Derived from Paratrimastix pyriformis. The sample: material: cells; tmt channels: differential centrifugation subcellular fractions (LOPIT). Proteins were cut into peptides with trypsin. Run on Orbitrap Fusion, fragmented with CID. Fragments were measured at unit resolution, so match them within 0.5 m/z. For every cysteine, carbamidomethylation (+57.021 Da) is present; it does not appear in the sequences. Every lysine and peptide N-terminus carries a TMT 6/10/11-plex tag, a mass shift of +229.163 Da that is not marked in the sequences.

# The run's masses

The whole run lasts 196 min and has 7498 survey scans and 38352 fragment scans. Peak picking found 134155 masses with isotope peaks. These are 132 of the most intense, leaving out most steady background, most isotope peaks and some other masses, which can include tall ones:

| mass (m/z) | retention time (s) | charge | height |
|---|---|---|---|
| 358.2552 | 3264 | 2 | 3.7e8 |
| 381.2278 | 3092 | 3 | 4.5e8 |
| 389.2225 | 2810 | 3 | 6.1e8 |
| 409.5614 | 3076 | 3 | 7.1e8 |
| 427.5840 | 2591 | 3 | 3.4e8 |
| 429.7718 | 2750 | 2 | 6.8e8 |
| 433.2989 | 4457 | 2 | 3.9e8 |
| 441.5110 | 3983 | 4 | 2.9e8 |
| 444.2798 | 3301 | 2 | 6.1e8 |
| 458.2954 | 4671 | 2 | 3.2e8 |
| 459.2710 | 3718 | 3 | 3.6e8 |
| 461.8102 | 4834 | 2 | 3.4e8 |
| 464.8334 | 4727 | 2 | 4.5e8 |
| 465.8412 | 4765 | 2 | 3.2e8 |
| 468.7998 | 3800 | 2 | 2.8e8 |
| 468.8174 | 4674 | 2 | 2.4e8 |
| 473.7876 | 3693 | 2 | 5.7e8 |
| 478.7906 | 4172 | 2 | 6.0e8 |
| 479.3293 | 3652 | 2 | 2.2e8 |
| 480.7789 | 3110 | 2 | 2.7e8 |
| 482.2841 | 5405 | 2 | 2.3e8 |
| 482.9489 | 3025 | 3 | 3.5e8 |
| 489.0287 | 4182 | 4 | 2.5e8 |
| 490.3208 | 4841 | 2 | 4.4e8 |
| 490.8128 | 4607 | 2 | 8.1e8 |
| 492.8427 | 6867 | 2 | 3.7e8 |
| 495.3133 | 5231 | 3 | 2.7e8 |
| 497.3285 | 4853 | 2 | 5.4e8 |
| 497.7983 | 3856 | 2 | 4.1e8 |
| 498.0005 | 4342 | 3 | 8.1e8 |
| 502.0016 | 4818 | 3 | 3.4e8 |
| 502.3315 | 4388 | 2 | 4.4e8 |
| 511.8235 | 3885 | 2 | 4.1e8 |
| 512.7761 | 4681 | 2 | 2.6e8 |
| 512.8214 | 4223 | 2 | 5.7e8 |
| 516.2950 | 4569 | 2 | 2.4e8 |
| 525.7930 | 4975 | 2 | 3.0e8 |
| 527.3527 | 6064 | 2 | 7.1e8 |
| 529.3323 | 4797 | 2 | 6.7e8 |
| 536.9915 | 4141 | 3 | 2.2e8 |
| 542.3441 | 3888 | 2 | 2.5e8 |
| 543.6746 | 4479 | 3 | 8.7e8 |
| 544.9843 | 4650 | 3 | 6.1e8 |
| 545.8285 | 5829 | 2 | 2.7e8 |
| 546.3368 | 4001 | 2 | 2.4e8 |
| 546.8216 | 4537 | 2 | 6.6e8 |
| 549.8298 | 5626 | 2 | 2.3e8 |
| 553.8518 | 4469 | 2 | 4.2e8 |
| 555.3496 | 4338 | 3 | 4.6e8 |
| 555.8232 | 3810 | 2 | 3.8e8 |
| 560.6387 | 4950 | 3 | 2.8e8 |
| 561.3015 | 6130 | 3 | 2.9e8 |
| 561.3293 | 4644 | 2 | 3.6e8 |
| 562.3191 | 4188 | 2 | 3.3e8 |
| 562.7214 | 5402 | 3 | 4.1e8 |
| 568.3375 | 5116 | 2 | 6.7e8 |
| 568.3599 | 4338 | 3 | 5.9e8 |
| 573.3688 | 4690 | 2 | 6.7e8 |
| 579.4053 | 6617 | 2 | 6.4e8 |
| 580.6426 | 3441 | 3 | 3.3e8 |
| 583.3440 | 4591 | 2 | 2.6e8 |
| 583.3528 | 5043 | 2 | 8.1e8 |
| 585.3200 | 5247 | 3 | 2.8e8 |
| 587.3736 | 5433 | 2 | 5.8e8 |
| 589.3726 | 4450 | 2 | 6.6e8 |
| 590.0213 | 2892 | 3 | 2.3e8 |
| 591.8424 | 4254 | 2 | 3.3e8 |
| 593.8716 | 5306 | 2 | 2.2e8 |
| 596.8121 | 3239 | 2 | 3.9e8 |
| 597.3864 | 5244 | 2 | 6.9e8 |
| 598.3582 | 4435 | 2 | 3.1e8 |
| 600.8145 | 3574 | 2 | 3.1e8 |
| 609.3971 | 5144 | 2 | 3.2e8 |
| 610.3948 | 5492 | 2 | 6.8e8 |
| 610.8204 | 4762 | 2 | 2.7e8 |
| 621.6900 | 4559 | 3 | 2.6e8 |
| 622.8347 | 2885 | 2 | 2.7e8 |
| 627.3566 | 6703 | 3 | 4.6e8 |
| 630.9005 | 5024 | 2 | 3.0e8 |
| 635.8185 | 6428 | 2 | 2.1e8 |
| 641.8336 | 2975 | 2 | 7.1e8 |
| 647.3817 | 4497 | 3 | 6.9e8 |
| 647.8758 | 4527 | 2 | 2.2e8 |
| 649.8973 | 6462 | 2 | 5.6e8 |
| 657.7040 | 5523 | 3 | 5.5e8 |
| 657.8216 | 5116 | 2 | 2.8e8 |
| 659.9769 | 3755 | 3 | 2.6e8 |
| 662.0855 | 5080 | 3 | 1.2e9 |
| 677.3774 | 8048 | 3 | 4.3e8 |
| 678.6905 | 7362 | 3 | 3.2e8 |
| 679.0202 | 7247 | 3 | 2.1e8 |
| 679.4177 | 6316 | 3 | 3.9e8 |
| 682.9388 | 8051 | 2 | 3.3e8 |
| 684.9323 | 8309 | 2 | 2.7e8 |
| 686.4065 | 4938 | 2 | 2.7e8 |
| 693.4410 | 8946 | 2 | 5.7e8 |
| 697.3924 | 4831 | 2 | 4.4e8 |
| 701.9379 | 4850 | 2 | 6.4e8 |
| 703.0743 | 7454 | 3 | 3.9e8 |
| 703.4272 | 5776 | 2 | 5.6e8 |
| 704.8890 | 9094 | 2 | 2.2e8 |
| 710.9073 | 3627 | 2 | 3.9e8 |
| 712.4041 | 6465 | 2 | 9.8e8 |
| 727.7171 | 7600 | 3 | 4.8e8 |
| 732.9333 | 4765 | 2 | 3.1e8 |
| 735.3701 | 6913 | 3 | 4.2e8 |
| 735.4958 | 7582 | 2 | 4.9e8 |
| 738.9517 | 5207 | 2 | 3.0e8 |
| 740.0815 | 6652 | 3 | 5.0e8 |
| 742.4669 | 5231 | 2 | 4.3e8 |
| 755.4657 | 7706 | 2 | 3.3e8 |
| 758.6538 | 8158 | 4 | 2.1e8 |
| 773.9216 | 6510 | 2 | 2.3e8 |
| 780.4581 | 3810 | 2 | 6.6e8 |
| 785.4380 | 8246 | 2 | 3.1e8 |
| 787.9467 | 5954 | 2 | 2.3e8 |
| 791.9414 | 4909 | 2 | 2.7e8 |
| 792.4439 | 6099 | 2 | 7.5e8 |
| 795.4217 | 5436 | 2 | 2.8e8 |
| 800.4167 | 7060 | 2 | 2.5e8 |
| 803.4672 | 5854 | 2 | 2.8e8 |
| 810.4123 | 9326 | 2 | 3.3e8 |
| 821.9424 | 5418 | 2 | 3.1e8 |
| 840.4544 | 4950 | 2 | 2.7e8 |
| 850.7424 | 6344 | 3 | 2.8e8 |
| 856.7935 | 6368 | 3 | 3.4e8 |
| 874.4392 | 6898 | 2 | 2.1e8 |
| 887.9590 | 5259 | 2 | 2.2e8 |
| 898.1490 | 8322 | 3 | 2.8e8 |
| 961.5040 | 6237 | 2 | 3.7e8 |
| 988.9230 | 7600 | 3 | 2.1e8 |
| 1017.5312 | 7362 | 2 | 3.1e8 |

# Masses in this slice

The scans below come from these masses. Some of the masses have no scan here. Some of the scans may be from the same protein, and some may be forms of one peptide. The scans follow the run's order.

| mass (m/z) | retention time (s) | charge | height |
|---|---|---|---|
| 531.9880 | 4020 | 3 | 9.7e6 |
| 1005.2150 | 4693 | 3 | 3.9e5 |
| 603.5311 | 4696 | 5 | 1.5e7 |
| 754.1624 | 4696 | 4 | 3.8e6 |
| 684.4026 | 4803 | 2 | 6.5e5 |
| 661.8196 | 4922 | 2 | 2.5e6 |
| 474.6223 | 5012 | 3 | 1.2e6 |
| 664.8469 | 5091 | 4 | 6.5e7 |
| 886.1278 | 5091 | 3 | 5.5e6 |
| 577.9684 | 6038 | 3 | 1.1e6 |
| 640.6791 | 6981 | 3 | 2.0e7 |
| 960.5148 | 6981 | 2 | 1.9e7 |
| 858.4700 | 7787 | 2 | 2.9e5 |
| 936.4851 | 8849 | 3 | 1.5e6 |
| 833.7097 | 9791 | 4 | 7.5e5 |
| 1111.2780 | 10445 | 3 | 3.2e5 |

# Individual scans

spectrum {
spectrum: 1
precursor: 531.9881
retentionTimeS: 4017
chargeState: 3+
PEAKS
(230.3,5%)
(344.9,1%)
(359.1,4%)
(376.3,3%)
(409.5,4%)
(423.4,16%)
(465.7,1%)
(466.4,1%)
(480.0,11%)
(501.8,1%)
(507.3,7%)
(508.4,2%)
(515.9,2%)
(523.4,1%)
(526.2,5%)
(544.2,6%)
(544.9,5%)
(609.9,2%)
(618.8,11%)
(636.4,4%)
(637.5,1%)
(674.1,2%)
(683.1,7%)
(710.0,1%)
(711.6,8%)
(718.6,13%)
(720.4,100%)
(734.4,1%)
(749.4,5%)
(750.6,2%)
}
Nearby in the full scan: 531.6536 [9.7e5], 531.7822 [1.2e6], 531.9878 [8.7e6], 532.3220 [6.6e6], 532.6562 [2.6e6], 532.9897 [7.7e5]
Peptide: EKELEMK
Confidence: 99%
Peak labels:
423.4  b3^2
618.8  y6^2
480.0  b4^2
507.3  y2
544.2  b5^2
526.2  precursor-H2O^3
749.4  y4
636.4  y3
359.1  b1
376.3  y1
508.4  y2+i
750.6  y4+i
637.5  y3+i

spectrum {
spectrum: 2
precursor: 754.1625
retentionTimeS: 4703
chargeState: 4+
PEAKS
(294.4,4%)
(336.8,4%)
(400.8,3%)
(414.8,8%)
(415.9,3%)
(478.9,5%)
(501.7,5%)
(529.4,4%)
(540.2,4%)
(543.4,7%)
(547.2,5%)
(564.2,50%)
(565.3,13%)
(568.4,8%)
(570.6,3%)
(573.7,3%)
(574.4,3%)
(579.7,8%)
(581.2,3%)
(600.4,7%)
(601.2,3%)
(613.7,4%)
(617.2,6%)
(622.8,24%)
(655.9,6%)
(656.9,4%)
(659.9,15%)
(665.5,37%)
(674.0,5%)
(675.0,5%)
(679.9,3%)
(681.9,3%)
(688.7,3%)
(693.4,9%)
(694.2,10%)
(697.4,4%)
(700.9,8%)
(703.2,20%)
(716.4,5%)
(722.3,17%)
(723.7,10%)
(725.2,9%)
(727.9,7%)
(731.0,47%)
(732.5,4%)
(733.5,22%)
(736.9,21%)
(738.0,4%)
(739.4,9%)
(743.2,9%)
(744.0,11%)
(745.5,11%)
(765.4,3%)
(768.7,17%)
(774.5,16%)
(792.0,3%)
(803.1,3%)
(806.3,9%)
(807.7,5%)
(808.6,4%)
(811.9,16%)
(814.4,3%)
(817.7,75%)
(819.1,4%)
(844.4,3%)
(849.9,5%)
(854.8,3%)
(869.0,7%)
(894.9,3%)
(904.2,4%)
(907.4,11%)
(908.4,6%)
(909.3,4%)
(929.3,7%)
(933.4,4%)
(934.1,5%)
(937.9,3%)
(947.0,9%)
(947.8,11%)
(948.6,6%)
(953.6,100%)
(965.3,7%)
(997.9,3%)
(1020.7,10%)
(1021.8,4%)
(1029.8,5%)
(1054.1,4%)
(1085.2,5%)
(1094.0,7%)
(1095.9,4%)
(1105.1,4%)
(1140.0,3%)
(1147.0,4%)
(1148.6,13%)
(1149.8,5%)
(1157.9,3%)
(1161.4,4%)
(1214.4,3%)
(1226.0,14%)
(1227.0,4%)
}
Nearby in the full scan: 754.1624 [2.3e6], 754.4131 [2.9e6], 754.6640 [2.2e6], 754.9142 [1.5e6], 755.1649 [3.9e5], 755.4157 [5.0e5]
Peptide: KLQQENFRPHEQLTLEPYER
Confidence: 99%
Peak labels:
817.7  b16^3
564.2  y4
665.5  b12^3
622.8  b11^3
736.9  b14^3
703.2  b13^3
774.5  b15^3
1226.0  b16^2
565.3  y4+i
1148.6  y9
907.4  y7
1020.7  y8 or y16-H2O^2
806.3  y6
693.4  y5
414.8  b3^2
908.4  y7+i
1149.8  y9+i

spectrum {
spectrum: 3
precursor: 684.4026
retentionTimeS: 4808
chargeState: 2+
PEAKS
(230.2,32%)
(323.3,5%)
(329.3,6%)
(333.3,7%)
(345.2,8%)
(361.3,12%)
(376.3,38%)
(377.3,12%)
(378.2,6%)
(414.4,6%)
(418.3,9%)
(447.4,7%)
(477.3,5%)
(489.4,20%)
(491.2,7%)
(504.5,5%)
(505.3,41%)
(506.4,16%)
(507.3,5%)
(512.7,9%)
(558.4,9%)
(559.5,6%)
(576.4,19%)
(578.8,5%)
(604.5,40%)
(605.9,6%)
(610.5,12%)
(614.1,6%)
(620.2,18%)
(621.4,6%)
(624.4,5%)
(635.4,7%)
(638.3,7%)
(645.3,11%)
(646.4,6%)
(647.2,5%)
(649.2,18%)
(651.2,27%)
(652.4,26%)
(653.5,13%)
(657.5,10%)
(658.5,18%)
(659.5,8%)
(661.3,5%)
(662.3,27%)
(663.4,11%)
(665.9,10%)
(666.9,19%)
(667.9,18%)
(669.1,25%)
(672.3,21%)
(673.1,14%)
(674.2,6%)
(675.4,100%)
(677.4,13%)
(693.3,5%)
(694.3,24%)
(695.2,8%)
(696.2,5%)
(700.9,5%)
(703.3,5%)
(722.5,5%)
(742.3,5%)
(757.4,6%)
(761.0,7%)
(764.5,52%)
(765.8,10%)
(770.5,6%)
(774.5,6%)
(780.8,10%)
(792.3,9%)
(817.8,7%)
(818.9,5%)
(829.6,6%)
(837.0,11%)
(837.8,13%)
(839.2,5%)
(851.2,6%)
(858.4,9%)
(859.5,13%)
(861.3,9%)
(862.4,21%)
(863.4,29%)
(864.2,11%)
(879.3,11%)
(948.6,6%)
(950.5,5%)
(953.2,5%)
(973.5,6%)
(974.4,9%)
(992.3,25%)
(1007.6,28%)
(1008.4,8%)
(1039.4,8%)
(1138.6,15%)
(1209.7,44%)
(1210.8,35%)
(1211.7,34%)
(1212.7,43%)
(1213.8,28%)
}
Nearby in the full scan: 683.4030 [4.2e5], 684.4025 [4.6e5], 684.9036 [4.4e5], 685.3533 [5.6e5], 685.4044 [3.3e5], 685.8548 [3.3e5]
Peptide: MGSVSTSLK
Confidence: 99%
Peak labels:
675.4  precursor-H2O^2
764.5  y5
505.3  b3
604.5  b4
376.3  y1
1007.6  y8
489.4  y2
576.4  y3
506.4  b3+i
677.4  y4
377.3  y1+i
361.3  b1
879.3  b7
974.4  b8-H2O
418.3  b2
792.3  b6
558.4  y3-H2O
1008.4  y8+i
333.3  a1
774.5  b6-H2O
477.3  a3
950.5  y7

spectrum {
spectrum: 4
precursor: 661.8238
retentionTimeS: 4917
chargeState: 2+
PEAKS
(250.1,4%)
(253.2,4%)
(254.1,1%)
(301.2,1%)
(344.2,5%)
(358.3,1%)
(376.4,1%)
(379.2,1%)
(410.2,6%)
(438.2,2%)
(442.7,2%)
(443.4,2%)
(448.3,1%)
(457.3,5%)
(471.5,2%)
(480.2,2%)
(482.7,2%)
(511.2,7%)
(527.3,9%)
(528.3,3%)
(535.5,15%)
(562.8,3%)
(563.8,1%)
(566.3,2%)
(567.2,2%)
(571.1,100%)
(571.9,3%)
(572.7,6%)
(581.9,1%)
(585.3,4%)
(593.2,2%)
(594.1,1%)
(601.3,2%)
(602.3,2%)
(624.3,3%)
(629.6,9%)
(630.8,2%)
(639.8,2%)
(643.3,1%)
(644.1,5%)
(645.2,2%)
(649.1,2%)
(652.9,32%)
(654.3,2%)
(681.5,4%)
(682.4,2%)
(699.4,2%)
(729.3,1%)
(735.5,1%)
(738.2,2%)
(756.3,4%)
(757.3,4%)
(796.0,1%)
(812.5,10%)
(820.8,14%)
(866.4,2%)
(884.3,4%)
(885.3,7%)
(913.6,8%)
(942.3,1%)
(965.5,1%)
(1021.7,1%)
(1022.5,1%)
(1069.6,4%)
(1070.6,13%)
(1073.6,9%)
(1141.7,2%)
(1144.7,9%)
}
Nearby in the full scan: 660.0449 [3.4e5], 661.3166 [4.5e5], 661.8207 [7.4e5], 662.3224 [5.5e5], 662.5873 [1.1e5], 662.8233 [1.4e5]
Peptide: unknown

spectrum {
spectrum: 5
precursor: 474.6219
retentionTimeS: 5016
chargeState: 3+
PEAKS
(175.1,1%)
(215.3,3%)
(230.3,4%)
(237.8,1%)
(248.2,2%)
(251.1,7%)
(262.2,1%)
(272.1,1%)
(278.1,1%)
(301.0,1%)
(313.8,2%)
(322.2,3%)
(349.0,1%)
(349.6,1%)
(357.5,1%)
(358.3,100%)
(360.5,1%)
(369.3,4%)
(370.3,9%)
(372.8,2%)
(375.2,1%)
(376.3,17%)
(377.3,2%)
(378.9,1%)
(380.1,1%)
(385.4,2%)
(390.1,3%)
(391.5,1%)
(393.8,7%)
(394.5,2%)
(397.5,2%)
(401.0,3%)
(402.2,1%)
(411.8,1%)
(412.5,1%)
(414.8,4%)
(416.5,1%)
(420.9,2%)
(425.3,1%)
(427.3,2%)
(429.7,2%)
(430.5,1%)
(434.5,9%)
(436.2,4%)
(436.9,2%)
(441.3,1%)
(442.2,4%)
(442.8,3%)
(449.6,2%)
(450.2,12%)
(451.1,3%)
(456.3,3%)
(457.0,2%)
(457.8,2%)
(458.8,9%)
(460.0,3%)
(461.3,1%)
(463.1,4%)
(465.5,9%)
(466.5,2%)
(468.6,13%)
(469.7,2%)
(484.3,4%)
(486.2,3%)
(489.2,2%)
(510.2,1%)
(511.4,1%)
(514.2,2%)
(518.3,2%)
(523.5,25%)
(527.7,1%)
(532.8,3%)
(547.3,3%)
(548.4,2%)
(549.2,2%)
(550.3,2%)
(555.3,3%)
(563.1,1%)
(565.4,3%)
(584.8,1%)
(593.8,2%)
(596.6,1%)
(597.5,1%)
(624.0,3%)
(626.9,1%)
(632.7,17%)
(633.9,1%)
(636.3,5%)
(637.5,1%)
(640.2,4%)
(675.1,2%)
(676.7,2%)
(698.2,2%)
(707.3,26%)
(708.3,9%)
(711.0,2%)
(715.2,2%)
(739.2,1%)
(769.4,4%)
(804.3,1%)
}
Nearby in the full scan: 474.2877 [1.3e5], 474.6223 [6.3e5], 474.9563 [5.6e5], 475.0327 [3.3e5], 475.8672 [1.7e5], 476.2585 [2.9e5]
Peptide: RDVDALFK
Confidence: 85%
Peak labels:
358.3  b4^2 or a1
707.3  y4
523.5  y2 or b7^2
376.3  y1
468.6  precursor-H2O^3
450.2  b6^2
708.3  y4+i
393.8  b5^2
636.3  y3
484.3  b2-NH3
377.3  y1+i
637.5  y3+i

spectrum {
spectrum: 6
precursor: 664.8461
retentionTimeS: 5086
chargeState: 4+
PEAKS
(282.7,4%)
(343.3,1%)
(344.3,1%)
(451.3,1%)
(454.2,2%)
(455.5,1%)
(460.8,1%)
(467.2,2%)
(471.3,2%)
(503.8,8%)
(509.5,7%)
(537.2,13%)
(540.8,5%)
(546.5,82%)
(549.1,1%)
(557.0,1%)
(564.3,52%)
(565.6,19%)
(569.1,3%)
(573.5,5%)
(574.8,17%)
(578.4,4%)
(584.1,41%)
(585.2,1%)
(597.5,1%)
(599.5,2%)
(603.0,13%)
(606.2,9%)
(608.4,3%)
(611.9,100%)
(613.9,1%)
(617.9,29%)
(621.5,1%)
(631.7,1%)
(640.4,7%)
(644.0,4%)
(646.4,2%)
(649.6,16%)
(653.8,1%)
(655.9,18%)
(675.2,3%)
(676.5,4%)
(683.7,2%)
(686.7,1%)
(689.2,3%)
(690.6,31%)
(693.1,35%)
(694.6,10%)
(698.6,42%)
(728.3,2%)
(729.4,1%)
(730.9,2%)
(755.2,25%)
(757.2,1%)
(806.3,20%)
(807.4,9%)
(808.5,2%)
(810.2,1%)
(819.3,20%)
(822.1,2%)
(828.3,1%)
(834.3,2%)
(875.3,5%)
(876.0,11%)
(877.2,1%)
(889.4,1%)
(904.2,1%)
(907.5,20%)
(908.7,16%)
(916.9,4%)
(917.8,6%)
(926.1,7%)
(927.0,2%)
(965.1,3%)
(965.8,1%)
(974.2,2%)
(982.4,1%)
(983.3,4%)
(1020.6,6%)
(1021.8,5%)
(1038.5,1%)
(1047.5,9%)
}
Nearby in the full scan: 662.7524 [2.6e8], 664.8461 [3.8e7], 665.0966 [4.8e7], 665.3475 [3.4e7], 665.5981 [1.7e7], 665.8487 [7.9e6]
Against scan 2, this peptide measures about 357.27 Da lighter. The peaks in common include scan 2's y4, y5, y6 and y7. Shifted by that mass, divided by the ion's charge: scan 2's b11^3 to 503.8 (b10^3 here), b12^3 to 546.5 (b11^3 here), b13^3 to 584.1 (b12^3 here), b14^3 to 617.9 (b13^3 here), b16^2 to 1047.5 (b15^2 here).
Peptide: LQQENFRPHEQLTLEPYER
Confidence: 99%
Peak labels:
546.5  b11^3
564.3  y4
698.6  b15^3
584.1  b12^3
693.1  y5
690.6  b9^2
617.9  b13^3
755.2  b10^2
907.5  y7
806.3  y6
819.3  b11^2
574.8  y9^2
1047.5  b15^2
807.4  y6+i
503.8  b10^3
926.1  b13^2
573.5  b7^2
282.7  y4^2
965.1  y15^2
675.2  y5-H2O
834.3  y13^2
467.2  y3

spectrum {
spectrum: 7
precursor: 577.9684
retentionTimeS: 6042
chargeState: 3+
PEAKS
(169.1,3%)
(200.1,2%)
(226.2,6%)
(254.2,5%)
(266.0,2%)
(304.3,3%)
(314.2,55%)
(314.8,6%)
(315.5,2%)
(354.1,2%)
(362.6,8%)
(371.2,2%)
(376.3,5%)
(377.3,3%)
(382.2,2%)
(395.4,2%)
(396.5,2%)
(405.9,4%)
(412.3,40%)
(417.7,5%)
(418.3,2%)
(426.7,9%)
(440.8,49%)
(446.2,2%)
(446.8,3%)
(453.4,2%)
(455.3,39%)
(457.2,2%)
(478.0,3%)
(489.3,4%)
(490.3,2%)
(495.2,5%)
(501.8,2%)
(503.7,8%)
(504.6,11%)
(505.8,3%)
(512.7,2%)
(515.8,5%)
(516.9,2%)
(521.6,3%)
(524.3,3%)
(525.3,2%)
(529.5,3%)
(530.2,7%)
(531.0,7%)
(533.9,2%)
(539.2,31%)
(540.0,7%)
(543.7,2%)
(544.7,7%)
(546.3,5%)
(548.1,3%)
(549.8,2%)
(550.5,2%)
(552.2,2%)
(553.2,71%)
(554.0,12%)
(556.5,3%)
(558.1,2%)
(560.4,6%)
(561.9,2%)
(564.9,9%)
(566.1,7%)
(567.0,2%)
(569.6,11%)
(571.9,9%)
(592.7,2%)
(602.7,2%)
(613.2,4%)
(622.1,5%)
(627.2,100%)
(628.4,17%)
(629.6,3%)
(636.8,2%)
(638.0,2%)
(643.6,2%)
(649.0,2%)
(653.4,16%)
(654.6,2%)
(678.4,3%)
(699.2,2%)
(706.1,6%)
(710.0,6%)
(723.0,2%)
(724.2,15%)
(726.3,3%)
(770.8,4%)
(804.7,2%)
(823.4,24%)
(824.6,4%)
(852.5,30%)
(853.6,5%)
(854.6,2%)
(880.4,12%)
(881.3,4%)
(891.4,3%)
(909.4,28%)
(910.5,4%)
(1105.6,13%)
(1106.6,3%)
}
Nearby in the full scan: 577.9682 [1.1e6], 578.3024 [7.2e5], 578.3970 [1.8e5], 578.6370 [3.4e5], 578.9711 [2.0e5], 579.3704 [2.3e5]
Peptide: FFEAQGPVPPEER
Confidence: 99%
Peak labels:
627.2  y5
553.2  b8^2
314.2  y5^2
440.8  y8^2
412.3  y7^2
455.3  b6^2
852.5  b5
909.4  b6
823.4  y7
628.4  y5+i
653.4  b3
1105.6  b8
880.4  y8
504.6  y9^2
426.7  b5^2
571.9  precursor-H2O^3
503.7  b7^2
362.6  b4^2
530.2  y4
853.6  b5+i
910.5  b6+i
824.6  y7+i
881.3  y8+i
524.3  b2
678.4  y12^2
1106.6  b8+i
726.3  y6
304.3  y2
654.6  b3+i

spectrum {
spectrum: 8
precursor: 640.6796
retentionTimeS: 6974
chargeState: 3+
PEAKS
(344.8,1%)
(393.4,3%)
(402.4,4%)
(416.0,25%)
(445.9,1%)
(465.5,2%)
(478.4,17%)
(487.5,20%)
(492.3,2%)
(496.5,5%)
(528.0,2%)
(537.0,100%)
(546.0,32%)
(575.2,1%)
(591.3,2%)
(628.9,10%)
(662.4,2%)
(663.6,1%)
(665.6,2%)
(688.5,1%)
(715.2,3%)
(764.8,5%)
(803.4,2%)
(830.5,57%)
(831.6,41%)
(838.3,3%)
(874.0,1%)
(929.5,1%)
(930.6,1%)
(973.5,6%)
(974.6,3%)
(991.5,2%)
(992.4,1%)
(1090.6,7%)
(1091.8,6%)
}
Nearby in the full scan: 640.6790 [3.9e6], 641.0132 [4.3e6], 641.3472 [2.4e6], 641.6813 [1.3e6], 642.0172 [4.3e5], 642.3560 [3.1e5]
Peptide: ANCIDSTVPAAVVFAR
Confidence: 99%
Peak labels:
537.0  b8-H2O^2
830.5  y8
546.0  b8^2
416.0  y8^2
487.5  b7-H2O^2
1090.6  b8
973.5  b7-H2O
974.6  b7-H2O+i
393.4  y3
492.3  y4
803.4  b5
465.5  y9^2
662.4  y6
591.3  y5
991.5  b7
575.2  b3
663.6  y6+i
992.4  b7+i
929.5  y9

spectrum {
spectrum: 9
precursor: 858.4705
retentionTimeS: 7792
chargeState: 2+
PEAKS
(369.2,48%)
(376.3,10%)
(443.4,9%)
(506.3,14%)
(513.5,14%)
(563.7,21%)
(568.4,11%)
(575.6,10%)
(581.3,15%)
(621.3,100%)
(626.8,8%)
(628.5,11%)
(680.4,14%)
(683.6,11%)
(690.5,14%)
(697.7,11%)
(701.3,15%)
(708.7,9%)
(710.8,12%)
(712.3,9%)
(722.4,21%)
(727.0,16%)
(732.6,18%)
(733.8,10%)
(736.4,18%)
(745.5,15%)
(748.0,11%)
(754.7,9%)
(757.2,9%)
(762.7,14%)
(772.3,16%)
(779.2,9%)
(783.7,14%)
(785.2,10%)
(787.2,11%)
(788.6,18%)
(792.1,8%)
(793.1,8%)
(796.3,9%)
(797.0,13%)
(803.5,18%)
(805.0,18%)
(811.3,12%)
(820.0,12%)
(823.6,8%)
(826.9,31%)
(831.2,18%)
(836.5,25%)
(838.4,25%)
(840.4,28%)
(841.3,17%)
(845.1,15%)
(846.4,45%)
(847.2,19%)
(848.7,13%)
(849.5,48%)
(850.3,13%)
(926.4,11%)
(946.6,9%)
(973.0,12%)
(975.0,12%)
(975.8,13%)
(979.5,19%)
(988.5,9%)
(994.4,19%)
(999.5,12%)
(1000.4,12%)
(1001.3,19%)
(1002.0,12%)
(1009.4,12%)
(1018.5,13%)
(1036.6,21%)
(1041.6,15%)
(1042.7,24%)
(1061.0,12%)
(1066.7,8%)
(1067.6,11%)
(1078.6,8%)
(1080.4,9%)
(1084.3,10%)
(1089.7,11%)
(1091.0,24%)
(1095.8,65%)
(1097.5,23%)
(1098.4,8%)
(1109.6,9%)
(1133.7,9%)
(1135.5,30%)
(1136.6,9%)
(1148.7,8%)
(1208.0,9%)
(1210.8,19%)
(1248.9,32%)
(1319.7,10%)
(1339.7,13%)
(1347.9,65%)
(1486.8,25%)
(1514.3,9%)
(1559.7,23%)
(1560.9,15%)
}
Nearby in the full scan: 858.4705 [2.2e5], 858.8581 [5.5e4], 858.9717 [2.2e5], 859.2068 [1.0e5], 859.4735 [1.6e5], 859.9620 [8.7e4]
Peptide: FEDTQWVLVPPR
Confidence: 99%
Peak labels:
621.3  b3
1095.8  y9
1347.9  b9
369.2  y3
849.5  precursor-H2O^2
1248.9  b8
1135.5  b7
722.4  b4
1036.6  b6
1210.8  y10
581.3  y5
680.4  y6
506.3  b2
1339.7  y11
1018.5  b6-H2O
1136.6  b7+i

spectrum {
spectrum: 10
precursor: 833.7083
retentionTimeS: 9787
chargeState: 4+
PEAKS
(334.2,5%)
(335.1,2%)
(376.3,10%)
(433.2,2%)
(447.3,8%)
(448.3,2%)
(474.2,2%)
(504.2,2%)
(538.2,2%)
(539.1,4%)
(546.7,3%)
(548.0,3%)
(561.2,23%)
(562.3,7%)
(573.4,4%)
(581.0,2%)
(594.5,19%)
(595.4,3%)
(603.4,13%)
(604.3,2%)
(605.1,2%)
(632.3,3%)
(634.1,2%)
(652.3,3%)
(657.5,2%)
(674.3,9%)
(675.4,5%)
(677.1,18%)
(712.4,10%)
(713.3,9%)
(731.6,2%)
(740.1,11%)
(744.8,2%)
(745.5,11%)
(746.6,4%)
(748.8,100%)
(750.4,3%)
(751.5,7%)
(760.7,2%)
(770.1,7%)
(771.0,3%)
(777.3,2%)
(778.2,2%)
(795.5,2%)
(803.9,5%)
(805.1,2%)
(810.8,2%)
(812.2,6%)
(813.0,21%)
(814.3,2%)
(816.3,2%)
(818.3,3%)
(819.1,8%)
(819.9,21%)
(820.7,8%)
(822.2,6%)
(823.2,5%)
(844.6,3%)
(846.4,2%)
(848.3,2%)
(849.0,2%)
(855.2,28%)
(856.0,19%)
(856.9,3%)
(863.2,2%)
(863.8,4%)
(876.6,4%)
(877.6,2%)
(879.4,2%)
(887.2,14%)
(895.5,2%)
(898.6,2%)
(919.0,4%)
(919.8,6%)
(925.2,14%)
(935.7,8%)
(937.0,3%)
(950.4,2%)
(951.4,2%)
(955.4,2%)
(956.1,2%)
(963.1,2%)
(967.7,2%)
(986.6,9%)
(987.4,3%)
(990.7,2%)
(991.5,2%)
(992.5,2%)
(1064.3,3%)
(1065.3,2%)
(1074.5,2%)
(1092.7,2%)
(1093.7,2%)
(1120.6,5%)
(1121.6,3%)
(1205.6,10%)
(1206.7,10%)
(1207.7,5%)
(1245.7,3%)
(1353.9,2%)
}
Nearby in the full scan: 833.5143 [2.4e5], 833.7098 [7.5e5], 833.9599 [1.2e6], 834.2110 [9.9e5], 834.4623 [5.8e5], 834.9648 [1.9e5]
Peptide: MLVGM[+15.9949]VDTIFADVAQPNQAQIVAINAK
Confidence: 85%
Also possible: M[+15.9949]LVGMVDTIFADVAQPNQAQIVAINAK (10%)
Peak labels, taking the likeliest candidate:
748.8  y12^2
855.2  b14^2
561.2  y3
819.9  b13^2
677.1  b10^2
603.4  b9^2
745.5  y5
1205.6  b9
712.4  b11^2
1206.7  b9+i
376.3  y1
674.3  y4
447.3  y2
562.3  y3+i
675.4  y4+i
1120.6  y19^2
919.0  b15^2
876.6  b6
573.4  b3
746.6  y5+i
1064.3  y18^2
844.6  y6
990.7  y17^2
877.6  b6+i
448.3  y2+i

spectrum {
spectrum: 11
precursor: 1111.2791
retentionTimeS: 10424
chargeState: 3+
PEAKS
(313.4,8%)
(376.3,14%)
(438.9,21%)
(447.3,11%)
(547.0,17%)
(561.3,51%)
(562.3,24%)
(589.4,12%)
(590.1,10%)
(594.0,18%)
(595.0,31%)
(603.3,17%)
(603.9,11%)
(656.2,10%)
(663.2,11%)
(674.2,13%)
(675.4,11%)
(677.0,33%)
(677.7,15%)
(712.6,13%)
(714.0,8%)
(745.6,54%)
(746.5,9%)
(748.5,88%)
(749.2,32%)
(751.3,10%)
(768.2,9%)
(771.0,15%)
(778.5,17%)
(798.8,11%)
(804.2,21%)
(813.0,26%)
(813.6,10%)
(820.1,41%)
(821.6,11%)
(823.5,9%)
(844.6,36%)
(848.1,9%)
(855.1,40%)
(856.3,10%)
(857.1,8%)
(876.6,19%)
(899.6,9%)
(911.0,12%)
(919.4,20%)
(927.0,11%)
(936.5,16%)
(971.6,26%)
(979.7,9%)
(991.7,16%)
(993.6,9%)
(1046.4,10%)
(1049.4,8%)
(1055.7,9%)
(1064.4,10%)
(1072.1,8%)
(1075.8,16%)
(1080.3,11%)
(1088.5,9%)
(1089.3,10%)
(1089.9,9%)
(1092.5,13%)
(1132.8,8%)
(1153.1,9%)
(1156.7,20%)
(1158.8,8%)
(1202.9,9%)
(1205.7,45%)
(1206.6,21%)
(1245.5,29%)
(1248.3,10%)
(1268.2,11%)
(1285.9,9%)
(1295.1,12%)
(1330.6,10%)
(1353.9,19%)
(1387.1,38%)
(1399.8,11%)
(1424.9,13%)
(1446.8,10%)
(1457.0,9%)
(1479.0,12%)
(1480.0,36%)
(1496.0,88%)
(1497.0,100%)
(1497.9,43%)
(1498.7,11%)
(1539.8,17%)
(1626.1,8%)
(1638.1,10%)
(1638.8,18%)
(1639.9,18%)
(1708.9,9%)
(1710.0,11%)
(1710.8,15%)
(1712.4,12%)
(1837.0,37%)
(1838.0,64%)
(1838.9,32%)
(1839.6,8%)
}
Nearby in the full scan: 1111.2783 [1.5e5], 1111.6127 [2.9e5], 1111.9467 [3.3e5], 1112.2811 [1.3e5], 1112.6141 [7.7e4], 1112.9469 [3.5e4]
Same neutral mass as scan 10, in a different charge state, but 11 min later. A modification may sit on another residue here, which would move the fragments between the two sites. The peaks in common include that scan's b15^2, y1, y2, y3, y5, y6, y12^2 and y18^2.
Peptide: M[+15.9949]LVGMVDTIFADVAQPNQAQIVAINAK
Confidence: 80%
Also possible: MLVGM[+15.9949]VDTIFADVAQPNQAQIVAINAK (15%)
Peak labels, taking the likeliest candidate:
1497.0  y12+i
748.5  y12^2
1496.0  y12
745.6  y5
561.3  y3
1205.7  b9
855.1  b14^2
1837.0  b15
844.6  y6
677.0  b10^2
562.3  y3+i
1206.6  b9+i
1156.7  y9
919.4  b15^2
876.6  b6
991.7  b7
376.3  y1
1092.5  b8
589.4  b3
447.3  y2
1710.0  b14+i
1064.4  y18^2
848.1  y14^2
746.5  y5+i
1088.5  b18^2
1708.9  b14

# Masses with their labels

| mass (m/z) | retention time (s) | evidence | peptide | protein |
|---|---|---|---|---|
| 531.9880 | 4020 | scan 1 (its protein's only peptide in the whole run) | EKELEMK | Coiled-coil domain-containing protein 86 (A0ABQ8US98) (rests on one peptide) |
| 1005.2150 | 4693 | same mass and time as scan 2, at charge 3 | KLQQENFRPHEQLTLEPYER | rRNA 2'-O-methyltransferase fibrillarin (A0ABQ8UQ75) |
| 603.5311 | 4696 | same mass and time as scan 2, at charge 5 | KLQQENFRPHEQLTLEPYER | rRNA 2'-O-methyltransferase fibrillarin (A0ABQ8UQ75) |
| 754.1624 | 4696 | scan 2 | KLQQENFRPHEQLTLEPYER | rRNA 2'-O-methyltransferase fibrillarin (A0ABQ8UQ75) |
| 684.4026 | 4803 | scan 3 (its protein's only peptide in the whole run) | MGSVSTSLK | Uncharacterized protein (A0ABQ8UQZ7) (rests on one peptide) |
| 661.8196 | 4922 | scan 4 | not assigned | - |
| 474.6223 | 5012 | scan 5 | RDVDALFK | Bifunctional protein FolD 2 (A0ABQ8USU7) |
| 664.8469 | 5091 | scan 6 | LQQENFRPHEQLTLEPYER | rRNA 2'-O-methyltransferase fibrillarin (A0ABQ8UQ75) |
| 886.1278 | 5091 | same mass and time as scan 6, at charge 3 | LQQENFRPHEQLTLEPYER | rRNA 2'-O-methyltransferase fibrillarin (A0ABQ8UQ75) |
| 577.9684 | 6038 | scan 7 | FFEAQGPVPPEER | Bifunctional protein FolD 2 (A0ABQ8USU7) |
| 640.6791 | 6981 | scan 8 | ANCIDSTVPAAVVFAR | rRNA 2'-O-methyltransferase fibrillarin (A0ABQ8UQ75) |
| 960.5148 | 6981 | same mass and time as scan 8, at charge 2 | ANCIDSTVPAAVVFAR | rRNA 2'-O-methyltransferase fibrillarin (A0ABQ8UQ75) |
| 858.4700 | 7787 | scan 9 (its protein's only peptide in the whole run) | FEDTQWVLVPPR | Zinc finger MYND domain protein (A0ABQ8US60) (rests on one peptide) |
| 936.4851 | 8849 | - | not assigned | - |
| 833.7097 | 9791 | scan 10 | MLVGM[+15.9949]VDTIFADVAQPNQAQIVAINAK (site uncertain) | rRNA 2'-O-methyltransferase fibrillarin (A0ABQ8UQ75) |
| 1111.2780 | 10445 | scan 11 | M[+15.9949]LVGMVDTIFADVAQPNQAQIVAINAK (site uncertain) | rRNA 2'-O-methyltransferase fibrillarin (A0ABQ8UQ75) |

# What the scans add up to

- Scans 2, 6, 8, 10 and 11: 4 peptides of rRNA 2'-O-methyltransferase fibrillarin (PAPYR_3237, A0ABQ8UQ75). These scans cover residues 215-241, 256-271 and 275-294 of its 317 residues.
- Scans 5 and 7: 2 peptides of Bifunctional protein FolD 2 (PAPYR_3253, A0ABQ8USU7). These scans cover residues 31-38 and 300-312 of its 336 residues.